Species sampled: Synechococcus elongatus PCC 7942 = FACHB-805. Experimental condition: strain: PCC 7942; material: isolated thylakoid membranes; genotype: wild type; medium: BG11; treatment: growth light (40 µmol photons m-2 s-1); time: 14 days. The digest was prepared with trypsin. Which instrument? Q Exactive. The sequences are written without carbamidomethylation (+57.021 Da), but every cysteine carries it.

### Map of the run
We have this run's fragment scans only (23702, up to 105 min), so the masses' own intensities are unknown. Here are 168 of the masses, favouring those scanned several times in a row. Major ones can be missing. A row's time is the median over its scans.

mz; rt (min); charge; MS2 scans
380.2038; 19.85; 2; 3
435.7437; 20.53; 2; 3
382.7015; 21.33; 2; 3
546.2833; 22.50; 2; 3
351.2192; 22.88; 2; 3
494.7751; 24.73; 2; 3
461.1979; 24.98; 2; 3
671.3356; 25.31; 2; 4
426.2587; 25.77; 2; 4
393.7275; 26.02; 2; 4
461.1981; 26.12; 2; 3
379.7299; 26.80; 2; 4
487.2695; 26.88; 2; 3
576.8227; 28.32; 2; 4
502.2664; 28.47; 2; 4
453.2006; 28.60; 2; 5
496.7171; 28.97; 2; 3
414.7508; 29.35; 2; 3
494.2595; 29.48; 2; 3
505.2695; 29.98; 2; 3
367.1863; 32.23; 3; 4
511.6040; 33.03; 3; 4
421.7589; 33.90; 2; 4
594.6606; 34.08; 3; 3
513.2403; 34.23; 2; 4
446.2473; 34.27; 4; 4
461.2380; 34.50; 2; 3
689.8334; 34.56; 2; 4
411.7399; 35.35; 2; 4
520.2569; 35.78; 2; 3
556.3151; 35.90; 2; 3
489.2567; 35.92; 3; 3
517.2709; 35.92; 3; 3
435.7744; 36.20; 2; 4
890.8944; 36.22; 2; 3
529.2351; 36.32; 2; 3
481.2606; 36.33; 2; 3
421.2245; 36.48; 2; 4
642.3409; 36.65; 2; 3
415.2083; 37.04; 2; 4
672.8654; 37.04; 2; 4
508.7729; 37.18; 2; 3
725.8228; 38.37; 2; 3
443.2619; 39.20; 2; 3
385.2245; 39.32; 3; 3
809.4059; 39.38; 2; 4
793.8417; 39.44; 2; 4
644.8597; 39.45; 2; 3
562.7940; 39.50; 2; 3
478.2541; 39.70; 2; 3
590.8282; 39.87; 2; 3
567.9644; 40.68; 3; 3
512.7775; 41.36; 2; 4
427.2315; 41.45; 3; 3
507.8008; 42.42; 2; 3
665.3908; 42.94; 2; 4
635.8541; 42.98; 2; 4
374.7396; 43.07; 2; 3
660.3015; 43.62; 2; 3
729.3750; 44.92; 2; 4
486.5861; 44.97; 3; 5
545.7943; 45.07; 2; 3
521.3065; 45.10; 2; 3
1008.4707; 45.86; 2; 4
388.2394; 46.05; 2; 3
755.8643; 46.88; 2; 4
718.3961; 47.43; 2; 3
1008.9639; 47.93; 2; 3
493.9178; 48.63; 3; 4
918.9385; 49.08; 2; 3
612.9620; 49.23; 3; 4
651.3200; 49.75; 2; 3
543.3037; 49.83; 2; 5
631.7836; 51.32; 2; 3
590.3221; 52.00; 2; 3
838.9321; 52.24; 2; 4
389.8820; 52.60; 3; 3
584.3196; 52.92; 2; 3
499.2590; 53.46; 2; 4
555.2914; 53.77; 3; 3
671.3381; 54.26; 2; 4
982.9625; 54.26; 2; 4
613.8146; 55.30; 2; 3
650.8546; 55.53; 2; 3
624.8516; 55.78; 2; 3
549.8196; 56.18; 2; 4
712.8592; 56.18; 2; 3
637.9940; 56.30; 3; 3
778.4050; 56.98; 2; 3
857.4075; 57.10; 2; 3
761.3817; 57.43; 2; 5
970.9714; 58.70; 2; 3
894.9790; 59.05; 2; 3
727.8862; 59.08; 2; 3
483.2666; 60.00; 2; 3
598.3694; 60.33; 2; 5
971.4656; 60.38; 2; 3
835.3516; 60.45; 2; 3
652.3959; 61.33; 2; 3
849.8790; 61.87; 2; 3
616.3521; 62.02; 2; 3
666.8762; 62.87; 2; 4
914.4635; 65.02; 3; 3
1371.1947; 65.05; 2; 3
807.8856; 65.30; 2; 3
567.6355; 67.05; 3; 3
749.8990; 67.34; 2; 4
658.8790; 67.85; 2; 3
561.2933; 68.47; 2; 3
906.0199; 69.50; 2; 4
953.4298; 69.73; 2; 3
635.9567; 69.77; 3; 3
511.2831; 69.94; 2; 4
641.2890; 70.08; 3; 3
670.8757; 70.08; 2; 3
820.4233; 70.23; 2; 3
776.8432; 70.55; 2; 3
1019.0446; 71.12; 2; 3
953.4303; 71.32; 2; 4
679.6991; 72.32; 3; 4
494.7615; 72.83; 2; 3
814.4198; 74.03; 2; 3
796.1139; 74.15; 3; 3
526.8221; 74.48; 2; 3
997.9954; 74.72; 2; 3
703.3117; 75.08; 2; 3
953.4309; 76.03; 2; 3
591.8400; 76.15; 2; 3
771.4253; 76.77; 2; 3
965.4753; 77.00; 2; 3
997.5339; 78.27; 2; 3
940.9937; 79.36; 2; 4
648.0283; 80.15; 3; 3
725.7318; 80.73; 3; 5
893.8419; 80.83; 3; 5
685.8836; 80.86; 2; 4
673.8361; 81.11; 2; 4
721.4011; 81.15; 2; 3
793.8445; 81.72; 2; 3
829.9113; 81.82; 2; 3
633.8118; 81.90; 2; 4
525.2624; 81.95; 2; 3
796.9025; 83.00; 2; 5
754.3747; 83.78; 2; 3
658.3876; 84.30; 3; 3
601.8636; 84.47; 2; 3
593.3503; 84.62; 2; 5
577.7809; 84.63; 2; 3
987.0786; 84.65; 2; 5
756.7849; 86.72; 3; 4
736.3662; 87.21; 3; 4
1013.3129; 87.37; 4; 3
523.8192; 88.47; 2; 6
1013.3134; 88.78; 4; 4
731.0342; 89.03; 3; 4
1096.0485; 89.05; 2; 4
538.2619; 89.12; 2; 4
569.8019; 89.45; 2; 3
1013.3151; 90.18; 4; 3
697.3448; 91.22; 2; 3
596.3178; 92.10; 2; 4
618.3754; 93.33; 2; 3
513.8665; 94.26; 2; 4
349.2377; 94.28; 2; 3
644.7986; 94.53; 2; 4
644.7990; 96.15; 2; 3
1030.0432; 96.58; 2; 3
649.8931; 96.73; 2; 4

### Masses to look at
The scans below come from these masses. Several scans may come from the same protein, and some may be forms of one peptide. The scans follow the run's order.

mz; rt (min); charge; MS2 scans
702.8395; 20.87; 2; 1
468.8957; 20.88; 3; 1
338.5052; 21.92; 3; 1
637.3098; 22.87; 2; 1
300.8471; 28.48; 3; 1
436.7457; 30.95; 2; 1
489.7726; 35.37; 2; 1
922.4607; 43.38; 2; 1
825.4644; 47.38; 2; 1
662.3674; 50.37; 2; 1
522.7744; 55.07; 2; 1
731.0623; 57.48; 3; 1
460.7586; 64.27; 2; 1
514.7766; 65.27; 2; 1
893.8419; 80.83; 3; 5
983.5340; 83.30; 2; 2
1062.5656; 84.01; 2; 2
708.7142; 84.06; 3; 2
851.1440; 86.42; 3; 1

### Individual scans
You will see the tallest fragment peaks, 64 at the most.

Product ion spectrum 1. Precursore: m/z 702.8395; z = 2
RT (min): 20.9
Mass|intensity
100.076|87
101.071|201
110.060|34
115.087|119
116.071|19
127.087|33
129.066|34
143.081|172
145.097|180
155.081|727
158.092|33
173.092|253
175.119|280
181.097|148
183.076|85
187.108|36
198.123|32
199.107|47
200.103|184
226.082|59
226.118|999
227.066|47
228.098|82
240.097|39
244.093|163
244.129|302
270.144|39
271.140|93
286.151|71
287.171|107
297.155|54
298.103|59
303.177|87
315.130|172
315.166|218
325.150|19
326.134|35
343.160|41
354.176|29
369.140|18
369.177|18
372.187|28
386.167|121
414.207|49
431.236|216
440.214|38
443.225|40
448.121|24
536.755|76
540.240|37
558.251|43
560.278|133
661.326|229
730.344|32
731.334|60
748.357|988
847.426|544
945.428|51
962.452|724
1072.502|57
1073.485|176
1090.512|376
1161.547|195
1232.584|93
Match: ATAAQDVSTEQQR
Match confidence: 99%
Source protein: ATP synthase subunit b (atpF, Q31RF3)
Fragment matches:
101.071: imm Q
115.087: int(AA-CO)
143.081: int(AA)
145.097: a2
155.081: b2-H2O
158.092: y1-NH3
173.092: b2
175.119: y1
187.108: int(VS)
200.103: int(AQ)
226.118: b3-H2O
244.093: int(QD)
244.129: b3
271.140: int(AAQ)
286.151: y2-NH3
287.171: a4
297.155: b4-H2O
303.177: y2
315.130: int(AQD)
315.166: b4
343.160: int(QDV)
372.187: int(TAAQ)
386.167: int(EQQ)
414.207: y3-NH3
431.236: y3
443.225: b5
536.755: y9-H2O++
540.240: b6-H2O
558.251: b6
560.278: y4
661.326: y5
730.344: y6-H2O
731.334: y6-NH3
748.357: y6
847.426: y7
945.428: y8-NH3
962.452: y8
1072.502: y9-H2O
1073.485: y9-NH3
1090.512: y9
1161.547: y10
1232.584: y11

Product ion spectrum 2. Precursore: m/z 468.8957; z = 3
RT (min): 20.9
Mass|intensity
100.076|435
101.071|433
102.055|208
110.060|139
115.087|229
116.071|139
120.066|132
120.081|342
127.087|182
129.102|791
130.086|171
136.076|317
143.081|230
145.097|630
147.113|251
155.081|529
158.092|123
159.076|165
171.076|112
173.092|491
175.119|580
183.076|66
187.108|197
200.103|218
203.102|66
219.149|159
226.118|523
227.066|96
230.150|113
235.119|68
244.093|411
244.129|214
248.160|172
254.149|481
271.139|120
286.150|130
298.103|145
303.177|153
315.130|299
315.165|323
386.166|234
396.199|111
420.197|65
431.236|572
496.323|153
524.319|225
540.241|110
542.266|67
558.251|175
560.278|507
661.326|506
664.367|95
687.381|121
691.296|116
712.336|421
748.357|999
Same neutral mass as scan 1, in a different charge state and at about the same time. Shared peaks include that scan's b4, b6, y1, y2, y3, y4, y5 and y6.
Match: ATAAQDVSTEQQR
Match confidence: 99%
Source protein: ATP synthase subunit b (atpF, Q31RF3)
Fragment matches:
101.071: imm Q
102.055: imm E
115.087: int(AA-CO)
143.081: int(AA)
145.097: a2
155.081: b2-H2O
158.092: y1-NH3
173.092: b2
175.119: y1
187.108: int(VS)
200.103: int(AQ)
226.118: b3-H2O
244.093: int(QD)
244.129: b3
271.139: int(AAQ)
286.150: y2-NH3
303.177: y2
315.130: int(AQD)
315.165: b4
386.166: int(EQQ)
431.236: y3
540.241: b6-H2O
542.266: y4-H2O
558.251: b6
560.278: y4
661.326: y5
748.357: y6

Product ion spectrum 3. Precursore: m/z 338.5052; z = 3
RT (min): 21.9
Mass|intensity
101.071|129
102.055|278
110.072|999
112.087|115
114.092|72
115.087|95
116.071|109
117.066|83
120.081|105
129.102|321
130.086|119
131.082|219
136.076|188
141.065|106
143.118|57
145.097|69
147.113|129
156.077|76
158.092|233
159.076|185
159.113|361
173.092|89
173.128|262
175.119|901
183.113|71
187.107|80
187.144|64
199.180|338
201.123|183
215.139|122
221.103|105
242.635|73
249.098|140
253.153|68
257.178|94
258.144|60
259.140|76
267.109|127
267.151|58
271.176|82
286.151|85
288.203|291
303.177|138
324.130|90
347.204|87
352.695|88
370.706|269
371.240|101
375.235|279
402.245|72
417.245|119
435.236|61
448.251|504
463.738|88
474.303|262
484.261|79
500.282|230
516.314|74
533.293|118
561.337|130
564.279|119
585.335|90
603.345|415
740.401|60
Match: SGEHEVSIR
Match confidence: 99%
Source protein: D-alanine--D-alanine ligase (ddl, Q31KL4)
Fragment matches:
102.055: imm E
110.072: imm H
112.087: imm R-NH3
117.066: a2
158.092: y1-NH3
175.119: y1
271.176: y2-NH3
288.203: y2
324.130: int(GEH)
370.706: y6++
375.235: y3
463.738: y8++
474.303: y4
585.335: y5-H2O
603.345: y5
740.401: y6

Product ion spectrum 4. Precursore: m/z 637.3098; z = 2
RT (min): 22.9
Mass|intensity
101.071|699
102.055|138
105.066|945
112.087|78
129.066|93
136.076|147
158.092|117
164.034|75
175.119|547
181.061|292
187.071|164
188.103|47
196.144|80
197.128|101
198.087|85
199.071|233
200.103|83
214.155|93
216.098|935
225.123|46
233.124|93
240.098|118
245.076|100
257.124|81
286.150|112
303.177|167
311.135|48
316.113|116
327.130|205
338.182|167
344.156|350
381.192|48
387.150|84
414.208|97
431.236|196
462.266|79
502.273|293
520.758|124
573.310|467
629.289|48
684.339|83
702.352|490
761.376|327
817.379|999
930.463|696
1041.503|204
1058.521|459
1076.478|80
Match: SQQLDEAAQQR
Match confidence: 99%
Source protein: ATP synthase subunit b (atpF, Q31RF3)
Fragment matches:
101.071: imm Q
102.055: imm E
112.087: imm R-NH3
158.092: y1-NH3
175.119: y1
188.103: a2
198.087: b2-H2O
199.071: b2-NH3
200.103: int(AQ)
216.098: b2
245.076: int(DE)
257.124: int(QQ)
286.150: y2-NH3
303.177: y2
316.113: int(DEA)
327.130: b3-NH3
344.156: b3
387.150: int(DEAA)
414.208: y3-NH3
431.236: y3
502.273: y4
520.758: y9-H2O++
573.310: y5
684.339: y6-H2O
702.352: y6
817.379: y7
930.463: y8
1041.503: y9-NH3
1058.521: y9

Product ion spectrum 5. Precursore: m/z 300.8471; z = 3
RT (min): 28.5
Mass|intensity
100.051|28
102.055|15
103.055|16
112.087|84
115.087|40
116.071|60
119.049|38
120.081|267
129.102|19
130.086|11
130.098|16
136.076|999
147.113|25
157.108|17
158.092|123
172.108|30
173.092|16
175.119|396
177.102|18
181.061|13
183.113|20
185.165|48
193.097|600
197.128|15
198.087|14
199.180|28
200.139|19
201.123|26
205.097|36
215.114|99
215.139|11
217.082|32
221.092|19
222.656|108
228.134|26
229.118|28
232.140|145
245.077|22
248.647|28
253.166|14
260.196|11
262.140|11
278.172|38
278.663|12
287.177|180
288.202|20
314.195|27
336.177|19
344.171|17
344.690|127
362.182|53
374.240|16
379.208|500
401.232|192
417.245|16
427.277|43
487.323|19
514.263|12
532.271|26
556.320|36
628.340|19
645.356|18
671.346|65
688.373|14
Match: VLDELRR
Match confidence: 99%
Source protein: ATP synthase subunit b (atpF, Q31RF3)
Fragment matches:
102.055: imm E
112.087: imm R-NH3
157.108: y1-H2O
158.092: y1-NH3
175.119: y1
185.165: a2
222.656: y3++
278.172: y4-H2O++
278.663: y4-NH3++
287.177: y4++
314.195: y2-NH3
336.177: y5-NH3++
344.690: y5++
401.232: y6++
427.277: y3-NH3
514.263: int(DELR)
556.320: y4-NH3
671.346: y5-NH3
688.373: y5

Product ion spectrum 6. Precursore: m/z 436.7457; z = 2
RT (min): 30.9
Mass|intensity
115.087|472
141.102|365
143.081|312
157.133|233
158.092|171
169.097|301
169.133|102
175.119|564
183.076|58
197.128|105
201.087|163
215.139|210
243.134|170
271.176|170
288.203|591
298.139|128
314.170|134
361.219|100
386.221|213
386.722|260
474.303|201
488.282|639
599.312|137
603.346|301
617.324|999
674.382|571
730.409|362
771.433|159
Match: AAIEAEIR
Match confidence: 99%
Source protein: ATP synthase subunit b (atpF, Q31RF3)
Fragment matches:
115.087: a2
143.081: b2
158.092: y1-NH3
175.119: y1
183.076: int(EA-H2O)
201.087: int(EA)
215.139: int(IE-CO)
243.134: int(IE)
271.176: y2-NH3
288.203: y2
314.170: int(AIE)
488.282: y4
599.312: y5-H2O
617.324: y5
730.409: y6
Further peaks fit a co-eluting peptide: VPAELVSR/2 at m/z 435.76, with b2 197.128, y3 361.219, y4 474.303, y5 603.346, y6 674.382, y7 771.433

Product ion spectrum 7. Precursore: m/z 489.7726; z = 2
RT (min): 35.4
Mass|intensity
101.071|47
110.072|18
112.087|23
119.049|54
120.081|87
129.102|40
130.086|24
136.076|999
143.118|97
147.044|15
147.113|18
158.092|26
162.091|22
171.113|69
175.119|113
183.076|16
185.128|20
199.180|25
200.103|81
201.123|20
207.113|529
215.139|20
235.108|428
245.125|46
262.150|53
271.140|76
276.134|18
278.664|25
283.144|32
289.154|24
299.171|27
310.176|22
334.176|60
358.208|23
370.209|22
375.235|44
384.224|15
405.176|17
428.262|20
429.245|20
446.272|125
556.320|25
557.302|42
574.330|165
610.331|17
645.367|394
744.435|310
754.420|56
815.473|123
Match: YAVAQALSR
Match confidence: 99%
Source protein: ATP synthase subunit b (atpF, Q31RF3)
Fragment matches:
101.071: imm Q
112.087: imm R-NH3
136.076: imm Y
143.118: int(AV-CO)
158.092: y1-NH3
171.113: int(AV)
175.119: y1
185.128: int(AL)
200.103: int(AQ)
201.123: int(LS)
207.113: a2
235.108: b2
245.125: y2-NH3
262.150: y2
271.140: int(AQA)
278.664: y5-H2O++
299.171: int(VAQ)
334.176: b3
358.208: y3-NH3
370.209: int(AVAQ)
375.235: y3
384.224: int(AQAL)
428.262: y4-H2O
429.245: y4-NH3
446.272: y4
556.320: y5-H2O
557.302: y5-NH3
574.330: y5
645.367: y6
744.435: y7
815.473: y8

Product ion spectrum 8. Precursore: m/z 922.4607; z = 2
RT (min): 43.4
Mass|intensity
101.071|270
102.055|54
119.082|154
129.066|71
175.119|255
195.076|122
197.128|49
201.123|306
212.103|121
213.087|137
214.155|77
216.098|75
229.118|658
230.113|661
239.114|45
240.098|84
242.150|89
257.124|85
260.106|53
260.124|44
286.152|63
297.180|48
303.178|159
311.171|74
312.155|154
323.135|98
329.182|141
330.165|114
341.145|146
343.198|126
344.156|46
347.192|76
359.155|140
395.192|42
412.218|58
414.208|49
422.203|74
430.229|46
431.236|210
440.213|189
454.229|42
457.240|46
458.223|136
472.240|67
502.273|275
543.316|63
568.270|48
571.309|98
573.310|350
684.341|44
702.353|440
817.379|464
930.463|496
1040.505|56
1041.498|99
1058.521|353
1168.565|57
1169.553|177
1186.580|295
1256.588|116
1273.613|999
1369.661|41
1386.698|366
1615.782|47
Against scan 4, this peptide measures about 570.30 Da heavier. Shared peaks include that scan's y2, y3, y4, y5, y6, y7, y8 and y9.
Match: VETQLSQQLDEAAQQR
Match confidence: 99%
Source protein: ATP synthase subunit b (atpF, Q31RF3)
Fragment matches:
101.071: imm Q
102.055: imm E
175.119: y1
201.123: a2
212.103: int(TQ-H2O)
214.155: int(QL-CO)
216.098: int(SQ)
229.118: b2
230.113: int(TQ)
242.150: int(QL)
257.124: int(QQ)
286.152: y2-NH3
303.178: y2
311.171: int(QLS-H2O)
312.155: b3-H2O
329.182: int(QLS)
330.165: b3
341.145: int(ETQ-H2O)
343.198: int(TQL)
344.156: int(SQQ)
359.155: int(ETQ)
414.208: y3-NH3
430.229: a4
431.236: y3
440.213: b4-H2O
457.240: int(QLSQ)
458.223: b4
472.240: int(ETQL)
502.273: y4
543.316: a5
571.309: b5
573.310: y5
684.341: y6-H2O
702.353: y6
817.379: y7
930.463: y8
1040.505: y9-H2O
1041.498: y9-NH3
1058.521: y9
1168.565: y10-H2O
1169.553: y10-NH3
1186.580: y10
1256.588: y11-NH3
1273.613: y11
1369.661: y12-NH3
1386.698: y12

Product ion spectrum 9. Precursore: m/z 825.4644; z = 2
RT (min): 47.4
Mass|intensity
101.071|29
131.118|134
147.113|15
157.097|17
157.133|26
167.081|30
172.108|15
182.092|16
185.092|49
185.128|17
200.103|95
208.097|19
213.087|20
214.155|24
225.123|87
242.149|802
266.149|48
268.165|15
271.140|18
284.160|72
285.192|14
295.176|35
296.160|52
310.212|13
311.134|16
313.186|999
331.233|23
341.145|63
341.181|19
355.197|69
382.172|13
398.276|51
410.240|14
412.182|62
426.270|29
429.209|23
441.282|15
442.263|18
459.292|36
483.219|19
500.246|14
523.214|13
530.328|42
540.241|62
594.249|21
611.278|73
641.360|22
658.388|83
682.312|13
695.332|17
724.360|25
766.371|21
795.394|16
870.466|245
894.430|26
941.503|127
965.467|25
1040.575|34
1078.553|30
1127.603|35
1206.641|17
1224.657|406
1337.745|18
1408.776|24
Match: IQALPSVAPDQAQALK
Match confidence: 99%
Source protein: Uncharacterized protein (Synpcc7942_0013, Q31SC4)
Fragment matches:
101.071: imm Q
147.113: y1
157.097: int(PS-CO)
157.133: int(AL-CO)
167.081: int(PS-H2O)
172.108: int(QA-CO)
185.092: int(PS)
185.128: int(AL)
200.103: int(QA)
213.087: int(PD)
214.155: a2
225.123: b2-NH3
242.149: b2
266.149: int(PSV-H2O)
268.165: int(VAP)
271.140: int(AQA)
284.160: int(PSV)
285.192: a3
295.176: b3-H2O
296.160: b3-NH3
313.186: b3
331.233: y3
341.145: int(PDQ)
355.197: int(PSVA)
398.276: a4
410.240: int(QALP)
412.182: int(APDQ)
426.270: b4
441.282: y4-H2O
442.263: y4-NH3
459.292: y4
530.328: y5
540.241: int(PDQAQ)
611.278: int(PDQAQA)
641.360: y6-NH3
658.388: y6
870.466: y8
941.503: y9
1040.575: y10
1127.603: y11
1206.641: y12-H2O
1224.657: y12
1337.745: y13
1408.776: y14

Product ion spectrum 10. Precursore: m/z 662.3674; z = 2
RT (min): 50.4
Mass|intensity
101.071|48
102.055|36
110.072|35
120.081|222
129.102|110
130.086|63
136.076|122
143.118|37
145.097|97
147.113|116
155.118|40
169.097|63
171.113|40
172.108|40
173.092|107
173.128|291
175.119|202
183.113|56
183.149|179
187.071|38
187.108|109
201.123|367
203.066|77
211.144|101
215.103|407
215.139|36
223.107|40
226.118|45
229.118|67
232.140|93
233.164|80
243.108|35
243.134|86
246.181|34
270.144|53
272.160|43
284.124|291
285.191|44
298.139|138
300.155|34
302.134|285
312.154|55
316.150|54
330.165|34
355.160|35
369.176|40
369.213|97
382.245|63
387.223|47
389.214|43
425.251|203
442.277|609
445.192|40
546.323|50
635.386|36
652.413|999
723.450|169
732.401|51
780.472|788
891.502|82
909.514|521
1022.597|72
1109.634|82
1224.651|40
Match: VDSLEGAPIPIGR
Match confidence: 99%
Source protein: Beta-Ig-H3/fasciclin (Synpcc7942_2094, Q8VPV6)
Fragment matches:
102.055: imm E
143.118: int(IG-CO)
169.097: int(AP)
171.113: int(IG)
173.128: int(SL-CO)
175.119: y1
183.113: int(SL-H2O)
183.149: int(PI-CO)
187.071: int(EG)
187.108: a2
201.123: int(SL)
203.066: int(DS)
211.144: int(PI)
215.103: b2
215.139: int(LE-CO)
226.118: int(GAP)
232.140: y2
243.134: int(LE)
284.124: b3-H2O
298.139: int(DSL-H2O)
300.155: int(LEG)
302.134: b3
312.154: int(SLE-H2O)
316.150: int(DSL)
330.165: int(SLE)
355.160: int(EGAP)
425.251: y4-NH3
442.277: y4
445.192: int(DSLE)
635.386: y6-NH3
652.413: y6
723.450: y7
780.472: y8
891.502: y9-H2O
909.514: y9
1022.597: y10
1109.634: y11
1224.651: y12

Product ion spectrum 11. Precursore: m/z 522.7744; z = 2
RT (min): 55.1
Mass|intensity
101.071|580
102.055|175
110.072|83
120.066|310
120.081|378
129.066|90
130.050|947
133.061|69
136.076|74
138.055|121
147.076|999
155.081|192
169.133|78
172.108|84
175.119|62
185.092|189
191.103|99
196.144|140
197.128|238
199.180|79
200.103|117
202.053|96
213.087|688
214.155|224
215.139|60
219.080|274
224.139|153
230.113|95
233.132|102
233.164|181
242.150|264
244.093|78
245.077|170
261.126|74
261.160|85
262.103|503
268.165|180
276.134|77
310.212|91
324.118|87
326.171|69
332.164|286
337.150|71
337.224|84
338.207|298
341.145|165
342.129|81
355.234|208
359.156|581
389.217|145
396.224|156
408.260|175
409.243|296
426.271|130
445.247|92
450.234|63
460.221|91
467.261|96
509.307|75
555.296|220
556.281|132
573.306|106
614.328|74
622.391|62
Match: QLLAM(+15.99)LPDQ
Match confidence: 99%
Source protein: Uncharacterized protein (Synpcc7942_0013, Q31SC4)
Fragment matches:
101.071: a1
129.066: y1-H2O
130.050: y1-NH3
147.076: y1
185.092: int(PD-CO)
213.087: int(PD)
214.155: a2
219.080: int(AM(+15.99))
224.139: b2-H2O
233.132: int(M(+15.99)L-CO)
242.150: b2
244.093: y2-H2O
245.077: y2-NH3
261.126: int(M(+15.99)L)
262.103: y2
326.171: int(LPD)
332.164: int(LAM(+15.99))
337.224: b3-H2O
338.207: b3-NH3
341.145: y3-H2O
342.129: y3-NH3
355.234: b3
359.156: y3
408.260: b4-H2O
409.243: b4-NH3
426.271: b4
445.247: int(LLAM(+15.99))
509.307: b5-CH4SO
555.296: b5-H2O
556.281: b5-NH3
573.306: b5
622.391: b6-CH4SO

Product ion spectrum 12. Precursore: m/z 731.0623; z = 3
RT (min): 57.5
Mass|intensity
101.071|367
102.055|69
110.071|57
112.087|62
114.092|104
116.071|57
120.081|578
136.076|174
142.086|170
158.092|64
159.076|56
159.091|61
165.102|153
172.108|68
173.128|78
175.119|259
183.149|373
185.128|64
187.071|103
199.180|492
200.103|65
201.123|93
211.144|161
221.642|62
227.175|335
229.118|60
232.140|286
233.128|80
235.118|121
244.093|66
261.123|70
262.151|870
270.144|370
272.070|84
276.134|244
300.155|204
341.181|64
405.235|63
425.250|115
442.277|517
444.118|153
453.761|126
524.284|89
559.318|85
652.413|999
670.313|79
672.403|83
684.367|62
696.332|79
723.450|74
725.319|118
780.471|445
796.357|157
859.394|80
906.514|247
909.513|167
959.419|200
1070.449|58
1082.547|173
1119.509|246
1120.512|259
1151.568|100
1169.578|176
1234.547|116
Against scan 10, the neutral mass is about 867.44 Da heavier. Shared peaks include scan 10's y1, y2, y4, y6, y7, y8 and y9. Moved by the same mass: scan 10's b2 to 1082.547 (b10 here), b3 to 1169.578 (b11 here).
Match: ADLIDRPSVDSLEGAPIPIGR
Match confidence: 99%
Source protein: Beta-Ig-H3/fasciclin (Synpcc7942_2094, Q8VPV6)
Fragment matches:
102.055: imm E
112.087: imm R-NH3
158.092: y1-NH3
159.076: a2
175.119: y1
187.071: b2
221.642: y4++
232.140: y2
300.155: b3
425.250: y4-NH3
442.277: y4
652.413: y6
684.367: b6
723.450: y7
780.471: y8
909.513: y9
1082.547: b10
1151.568: b11-H2O
1169.578: b11

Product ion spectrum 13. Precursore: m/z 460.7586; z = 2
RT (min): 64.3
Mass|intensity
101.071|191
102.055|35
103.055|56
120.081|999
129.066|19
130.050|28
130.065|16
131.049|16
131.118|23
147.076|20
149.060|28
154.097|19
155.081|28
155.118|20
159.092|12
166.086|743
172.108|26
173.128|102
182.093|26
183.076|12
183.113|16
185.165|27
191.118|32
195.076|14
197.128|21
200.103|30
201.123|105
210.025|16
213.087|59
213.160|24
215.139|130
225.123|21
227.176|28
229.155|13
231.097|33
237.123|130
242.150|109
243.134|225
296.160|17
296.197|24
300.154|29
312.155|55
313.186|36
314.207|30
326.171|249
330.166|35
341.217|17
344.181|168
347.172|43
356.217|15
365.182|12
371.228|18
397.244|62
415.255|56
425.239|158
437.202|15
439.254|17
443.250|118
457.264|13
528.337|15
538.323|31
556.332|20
Match: LETVIQAF
Match confidence: 99%
Source protein: Uncharacterized protein (Synpcc7942_0013, Q31SC4)
Fragment matches:
101.071: imm Q
102.055: imm E
120.081: imm F
166.086: y1
172.108: int(QA-CO)
173.128: int(TV-CO)
183.113: int(TV-H2O)
185.165: int(VI-CO)
200.103: int(QA)
201.123: int(TV)
213.087: int(ET-H2O)
213.160: int(VI)
215.139: a2
225.123: b2-H2O
231.097: int(ET)
237.123: y2
242.150: int(IQ)
243.134: b2
296.197: int(TVI-H2O)
312.155: int(ETV-H2O)
313.186: int(IQA)
314.207: int(TVI)
326.171: b3-H2O
330.166: int(ETV)
341.217: int(VIQ)
344.181: b3
347.172: y3-H2O
365.182: y3
415.255: a4
425.239: b4-H2O
443.250: b4
528.337: a5
538.323: b5-H2O
556.332: b5

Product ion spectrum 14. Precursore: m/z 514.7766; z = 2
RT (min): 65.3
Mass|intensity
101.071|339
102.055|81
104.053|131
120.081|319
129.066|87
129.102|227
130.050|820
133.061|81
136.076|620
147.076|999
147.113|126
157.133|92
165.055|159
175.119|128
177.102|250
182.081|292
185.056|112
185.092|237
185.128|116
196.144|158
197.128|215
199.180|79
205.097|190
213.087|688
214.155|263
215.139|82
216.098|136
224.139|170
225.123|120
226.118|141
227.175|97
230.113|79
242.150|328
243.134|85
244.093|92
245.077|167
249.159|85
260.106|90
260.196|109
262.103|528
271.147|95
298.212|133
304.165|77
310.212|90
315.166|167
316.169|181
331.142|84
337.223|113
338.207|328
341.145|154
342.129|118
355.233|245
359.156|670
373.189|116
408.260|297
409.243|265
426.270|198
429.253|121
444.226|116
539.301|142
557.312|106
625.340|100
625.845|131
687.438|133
Against scan 11, this peptide measures about 16.00 Da lighter. Recurring here: scan 11's b2, b3, b4, y1, y2 and y3. Moved by the same mass: that scan's b5 to 557.312.
Match: QLLAMLPDQ
Match confidence: 99%
Source protein: Uncharacterized protein (Synpcc7942_0013, Q31SC4)
Fragment matches:
101.071: a1
104.053: imm M
129.066: y1-H2O
130.050: y1-NH3
147.076: y1
157.133: int(LA-CO)
185.092: int(PD-CO)
185.128: int(LA)
199.180: int(LL-CO)
213.087: int(PD)
214.155: a2
224.139: b2-H2O
225.123: b2-NH3
227.175: int(LL)
242.150: b2
244.093: y2-H2O
245.077: y2-NH3
262.103: y2
298.212: int(LLA)
316.169: int(LAM)
337.223: b3-H2O
338.207: b3-NH3
341.145: y3-H2O
342.129: y3-NH3
355.233: b3
359.156: y3
408.260: b4-H2O
409.243: b4-NH3
426.270: b4
429.253: int(LLAM)
539.301: b5-H2O
557.312: b5

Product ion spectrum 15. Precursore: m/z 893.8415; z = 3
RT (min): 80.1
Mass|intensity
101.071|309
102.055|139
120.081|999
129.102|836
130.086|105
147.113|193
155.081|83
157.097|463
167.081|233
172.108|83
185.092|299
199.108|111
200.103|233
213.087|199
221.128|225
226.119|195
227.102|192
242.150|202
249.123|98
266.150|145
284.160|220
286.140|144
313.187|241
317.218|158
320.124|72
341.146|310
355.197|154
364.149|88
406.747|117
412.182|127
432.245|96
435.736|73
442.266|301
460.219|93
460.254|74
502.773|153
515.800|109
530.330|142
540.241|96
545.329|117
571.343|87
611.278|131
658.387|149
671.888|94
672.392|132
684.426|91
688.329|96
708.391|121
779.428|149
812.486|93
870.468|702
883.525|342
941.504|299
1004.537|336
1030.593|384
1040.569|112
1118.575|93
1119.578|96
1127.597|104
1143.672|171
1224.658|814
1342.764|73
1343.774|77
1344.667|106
Against scan 9, this peptide measures about 1029.59 Da heavier. The peaks in common include scan 9's y1, y5, y6, y8, y9, y10, y11 and y12. Moved by the same mass: scan 9's b3 to 1342.764 (b12 here).
Match: KLETVIQAFIQALPSVAPDQAQALK
Match confidence: 99%
Source protein: Uncharacterized protein (Synpcc7942_0013, Q31SC4)
Fragment matches:
101.071: imm Q
102.055: imm E
120.081: imm F
129.102: y1-H2O
130.086: y1-NH3
147.113: y1
157.097: int(PS-CO)
167.081: int(PS-H2O)
172.108: int(QA-CO)
185.092: int(PS)
200.103: int(QA)
213.087: int(PD)
242.150: int(IQ)
266.150: int(PSV-H2O)
284.160: int(PSV)
313.187: int(IQA)
341.146: int(PDQ)
355.197: int(PSVA)
406.747: b7++
412.182: int(APDQ)
435.736: y8++
442.266: b8++
460.254: int(IQAF)
515.800: b9++
530.330: y5
540.241: int(PDQAQ)
571.343: b5
611.278: int(PDQAQA)
658.387: y6
671.888: b12++
672.392: b12++ 13C
684.426: b6
812.486: b7
870.468: y8
883.525: b8
941.504: y9
1030.593: b9
1040.569: y10
1127.597: y11
1143.672: b10
1224.658: y12
1342.764: b12
1343.774: b12 13C

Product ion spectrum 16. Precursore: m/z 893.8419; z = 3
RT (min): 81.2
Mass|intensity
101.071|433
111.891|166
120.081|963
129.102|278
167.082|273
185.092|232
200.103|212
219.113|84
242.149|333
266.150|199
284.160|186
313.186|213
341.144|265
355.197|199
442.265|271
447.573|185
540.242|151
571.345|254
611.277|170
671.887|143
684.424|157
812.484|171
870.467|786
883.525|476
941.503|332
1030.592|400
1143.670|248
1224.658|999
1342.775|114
Same precursor as scan 15. Shared peaks include that scan's b8++, b9, b10, b12, b12++, y8, y9 and y12.
Match: KLETVIQAFIQALPSVAPDQAQALK
Match confidence: 90%
Source protein: Uncharacterized protein (Synpcc7942_0013, Q31SC4)
Fragment matches:
101.071: imm Q
120.081: imm F
129.102: y1-H2O
167.082: int(PS-H2O)
185.092: int(PS)
200.103: int(QA)
219.113: int(AF)
242.149: int(IQ)
266.150: int(PSV-H2O)
284.160: int(PSV)
313.186: int(IQA)
341.144: int(PDQ)
355.197: int(PSVA)
442.265: b8++
540.242: int(PDQAQ)
571.345: b5
611.277: int(PDQAQA)
671.887: b12++
684.424: b6
812.484: b7
870.467: y8
883.525: b8
941.503: y9
1030.592: b9
1143.670: b10
1224.658: y12
1342.775: b12

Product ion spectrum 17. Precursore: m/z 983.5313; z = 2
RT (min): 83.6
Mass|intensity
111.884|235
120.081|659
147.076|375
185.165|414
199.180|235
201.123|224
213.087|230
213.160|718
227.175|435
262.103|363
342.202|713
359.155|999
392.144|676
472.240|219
Relative to scan 11, this peptide measures about 921.51 Da heavier. Shared peaks include that scan's y1, y2 and y3.
Match: VIEVPVTPSQLLAM(+15.99)LPDQ
Match confidence: 85%
Source protein: Uncharacterized protein (Synpcc7942_0013, Q31SC4)
Fragment matches:
147.076: y1
185.165: a2
199.180: int(LL-CO)
201.123: int(VT)
213.087: int(PD)
213.160: b2
227.175: int(LL)
262.103: y2
342.202: b3
359.155: y3
472.240: y4

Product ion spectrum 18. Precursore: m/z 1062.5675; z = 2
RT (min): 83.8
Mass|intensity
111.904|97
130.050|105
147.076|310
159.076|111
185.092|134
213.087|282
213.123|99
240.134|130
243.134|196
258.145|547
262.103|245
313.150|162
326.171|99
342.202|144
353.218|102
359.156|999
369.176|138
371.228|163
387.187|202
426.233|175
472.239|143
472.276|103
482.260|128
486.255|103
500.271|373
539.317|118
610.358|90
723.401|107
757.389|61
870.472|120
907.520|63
Against scan 17, the neutral mass is about 158.07 Da heavier. Shared peaks include that scan's y1, y2, y3 and y4. Moved by the same mass: that scan's b2 to 371.228 (b4 here), b3 to 500.271 (b5 here).
Match: SAVIEVPVTPSQLLAM(+15.99)LPDQ
Match confidence: 90%
Source protein: Uncharacterized protein (Synpcc7942_0013, Q31SC4)
Fragment matches:
130.050: y1-NH3
147.076: y1
159.076: b2
185.092: int(PS)
213.087: int(PD)
240.134: b3-H2O
243.134: int(IE)
258.145: b3
262.103: y2
313.150: int(PSQ)
326.171: int(EVP)
342.202: int(VIE)
353.218: b4-H2O
359.156: y3
371.228: b4
426.233: int(PSQL)
472.239: y4
472.276: a5
482.260: b5-H2O
500.271: b5
539.317: int(PSQLL)
610.358: int(PSQLLA)

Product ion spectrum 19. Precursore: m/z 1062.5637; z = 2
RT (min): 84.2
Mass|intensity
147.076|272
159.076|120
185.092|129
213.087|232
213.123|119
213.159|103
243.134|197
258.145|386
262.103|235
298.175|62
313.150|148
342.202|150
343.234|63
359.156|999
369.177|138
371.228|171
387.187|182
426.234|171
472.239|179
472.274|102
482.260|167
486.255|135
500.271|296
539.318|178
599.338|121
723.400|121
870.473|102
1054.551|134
The same precursor as scan 18 and at about the same time. Shared peaks include scan 18's b2, b3, b4, b5, y1, y2, y3 and y4.
Match: SAVIEVPVTPSQLLAM(+15.99)LPDQ
Match confidence: 90%
Source protein: Uncharacterized protein (Synpcc7942_0013, Q31SC4)
Fragment matches:
147.076: y1
159.076: b2
185.092: int(PS)
213.087: int(PD)
213.159: int(VI)
243.134: int(IE)
258.145: b3
262.103: y2
298.175: int(PVT)
313.150: int(PSQ)
342.202: int(VIE)
343.234: a4
359.156: y3
371.228: b4
426.234: int(PSQL)
472.239: y4
472.274: a5
482.260: b5-H2O
500.271: b5
539.318: int(PSQLL)
599.338: b6

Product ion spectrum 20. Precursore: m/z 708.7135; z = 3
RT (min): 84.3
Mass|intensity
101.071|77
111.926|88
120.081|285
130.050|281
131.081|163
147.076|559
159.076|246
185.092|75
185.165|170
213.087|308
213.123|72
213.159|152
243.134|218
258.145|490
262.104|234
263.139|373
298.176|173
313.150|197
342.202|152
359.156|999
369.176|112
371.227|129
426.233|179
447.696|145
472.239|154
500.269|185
The same neutral mass as scan 18, in a different charge state and at about the same time. Recurring here: scan 18's b2, b3, b4, b5, y1, y2, y3 and y4.
Match: SAVIEVPVTPSQLLAM(+15.99)LPDQ
Match confidence: 90%
Source protein: Uncharacterized protein (Synpcc7942_0013, Q31SC4)
Fragment matches:
101.071: imm Q
130.050: y1-NH3
131.081: a2
147.076: y1
159.076: b2
185.092: int(PS)
185.165: int(VI-CO)
213.087: int(PD)
213.159: int(VI)
243.134: int(IE)
258.145: b3
262.104: y2
298.176: int(PVT)
313.150: int(PSQ)
342.202: int(VIE)
359.156: y3
371.227: b4
426.233: int(PSQL)
472.239: y4
500.269: b5

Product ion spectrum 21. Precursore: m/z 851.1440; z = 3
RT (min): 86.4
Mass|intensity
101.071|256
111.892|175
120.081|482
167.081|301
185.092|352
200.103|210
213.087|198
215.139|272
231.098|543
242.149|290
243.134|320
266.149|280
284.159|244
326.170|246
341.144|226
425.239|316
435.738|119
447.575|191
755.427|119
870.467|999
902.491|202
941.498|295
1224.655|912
Compared with scan 15, the neutral mass is about 128.09 Da lighter. Shared peaks include scan 15's y8, y8++, y9 and y12. Moved by the same mass: that scan's b8 to 755.427 (b7 here), b9 to 902.491 (b8 here).
Match: LETVIQAFIQALPSVAPDQAQALK
Match confidence: 90%
Source protein: Uncharacterized protein (Synpcc7942_0013, Q31SC4)
Fragment matches:
101.071: imm Q
120.081: imm F
167.081: int(PS-H2O)
185.092: int(PS)
200.103: int(QA)
213.087: int(PD)
215.139: a2
231.098: int(ET)
242.149: int(IQ)
243.134: b2
266.149: int(PSV-H2O)
284.159: int(PSV)
326.170: b3-H2O
341.144: int(PDQ)
425.239: b4-H2O
435.738: y8++
755.427: b7
870.467: y8
902.491: b8
941.498: y9
1224.655: y12

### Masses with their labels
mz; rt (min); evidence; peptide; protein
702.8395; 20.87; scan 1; ATAAQDVSTEQQR; atpF
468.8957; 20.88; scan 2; ATAAQDVSTEQQR; atpF
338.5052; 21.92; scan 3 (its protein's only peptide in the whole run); SGEHEVSIR; ddl (rests on one peptide)
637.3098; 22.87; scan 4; SQQLDEAAQQR; atpF
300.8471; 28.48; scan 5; VLDELRR; atpF
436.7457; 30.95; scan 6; AAIEAEIR; atpF
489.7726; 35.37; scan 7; YAVAQALSR; atpF
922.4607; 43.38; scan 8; VETQLSQQLDEAAQQR; atpF
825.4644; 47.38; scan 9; IQALPSVAPDQAQALK; Uncharacterized protein (Q31SC4)
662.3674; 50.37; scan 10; VDSLEGAPIPIGR; Beta-Ig-H3/fasciclin (Q8VPV6)
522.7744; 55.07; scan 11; QLLAM(+15.99)LPDQ; Uncharacterized protein (Q31SC4)
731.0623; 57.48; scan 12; ADLIDRPSVDSLEGAPIPIGR; Beta-Ig-H3/fasciclin (Q8VPV6)
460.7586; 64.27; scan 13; LETVIQAF; Uncharacterized protein (Q31SC4)
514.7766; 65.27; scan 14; QLLAMLPDQ; Uncharacterized protein (Q31SC4)
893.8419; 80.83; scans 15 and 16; KLETVIQAFIQALPSVAPDQAQALK; Uncharacterized protein (Q31SC4)
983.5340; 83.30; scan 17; VIEVPVTPSQLLAM(+15.99)LPDQ; Uncharacterized protein (Q31SC4)
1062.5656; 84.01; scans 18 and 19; SAVIEVPVTPSQLLAM(+15.99)LPDQ; Uncharacterized protein (Q31SC4)
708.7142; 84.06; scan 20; SAVIEVPVTPSQLLAM(+15.99)LPDQ; Uncharacterized protein (Q31SC4)
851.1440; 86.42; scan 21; LETVIQAFIQALPSVAPDQAQALK; Uncharacterized protein (Q31SC4)

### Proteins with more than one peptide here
- Scans 1, 2, 4, 5, 6, 7 and 8: 6 peptides of ATP synthase subunit b (atpF, Q31RF3). These scans cover residues 53-60 and 118-162 of its 171 residues.
- Scans 9, 11, 13, 14, 15, 16, 17, 18, 19, 20 and 21: 7 peptides of Uncharacterized protein (Synpcc7942_0013, Q31SC4). These scans cover residues 166-190 and 216-235 of its 235 residues.
- Scans 10 and 12: 2 peptides of Beta-Ig-H3/fasciclin (Synpcc7942_2094, Q8VPV6). These scans cover residues 80-100 of its 133 residues.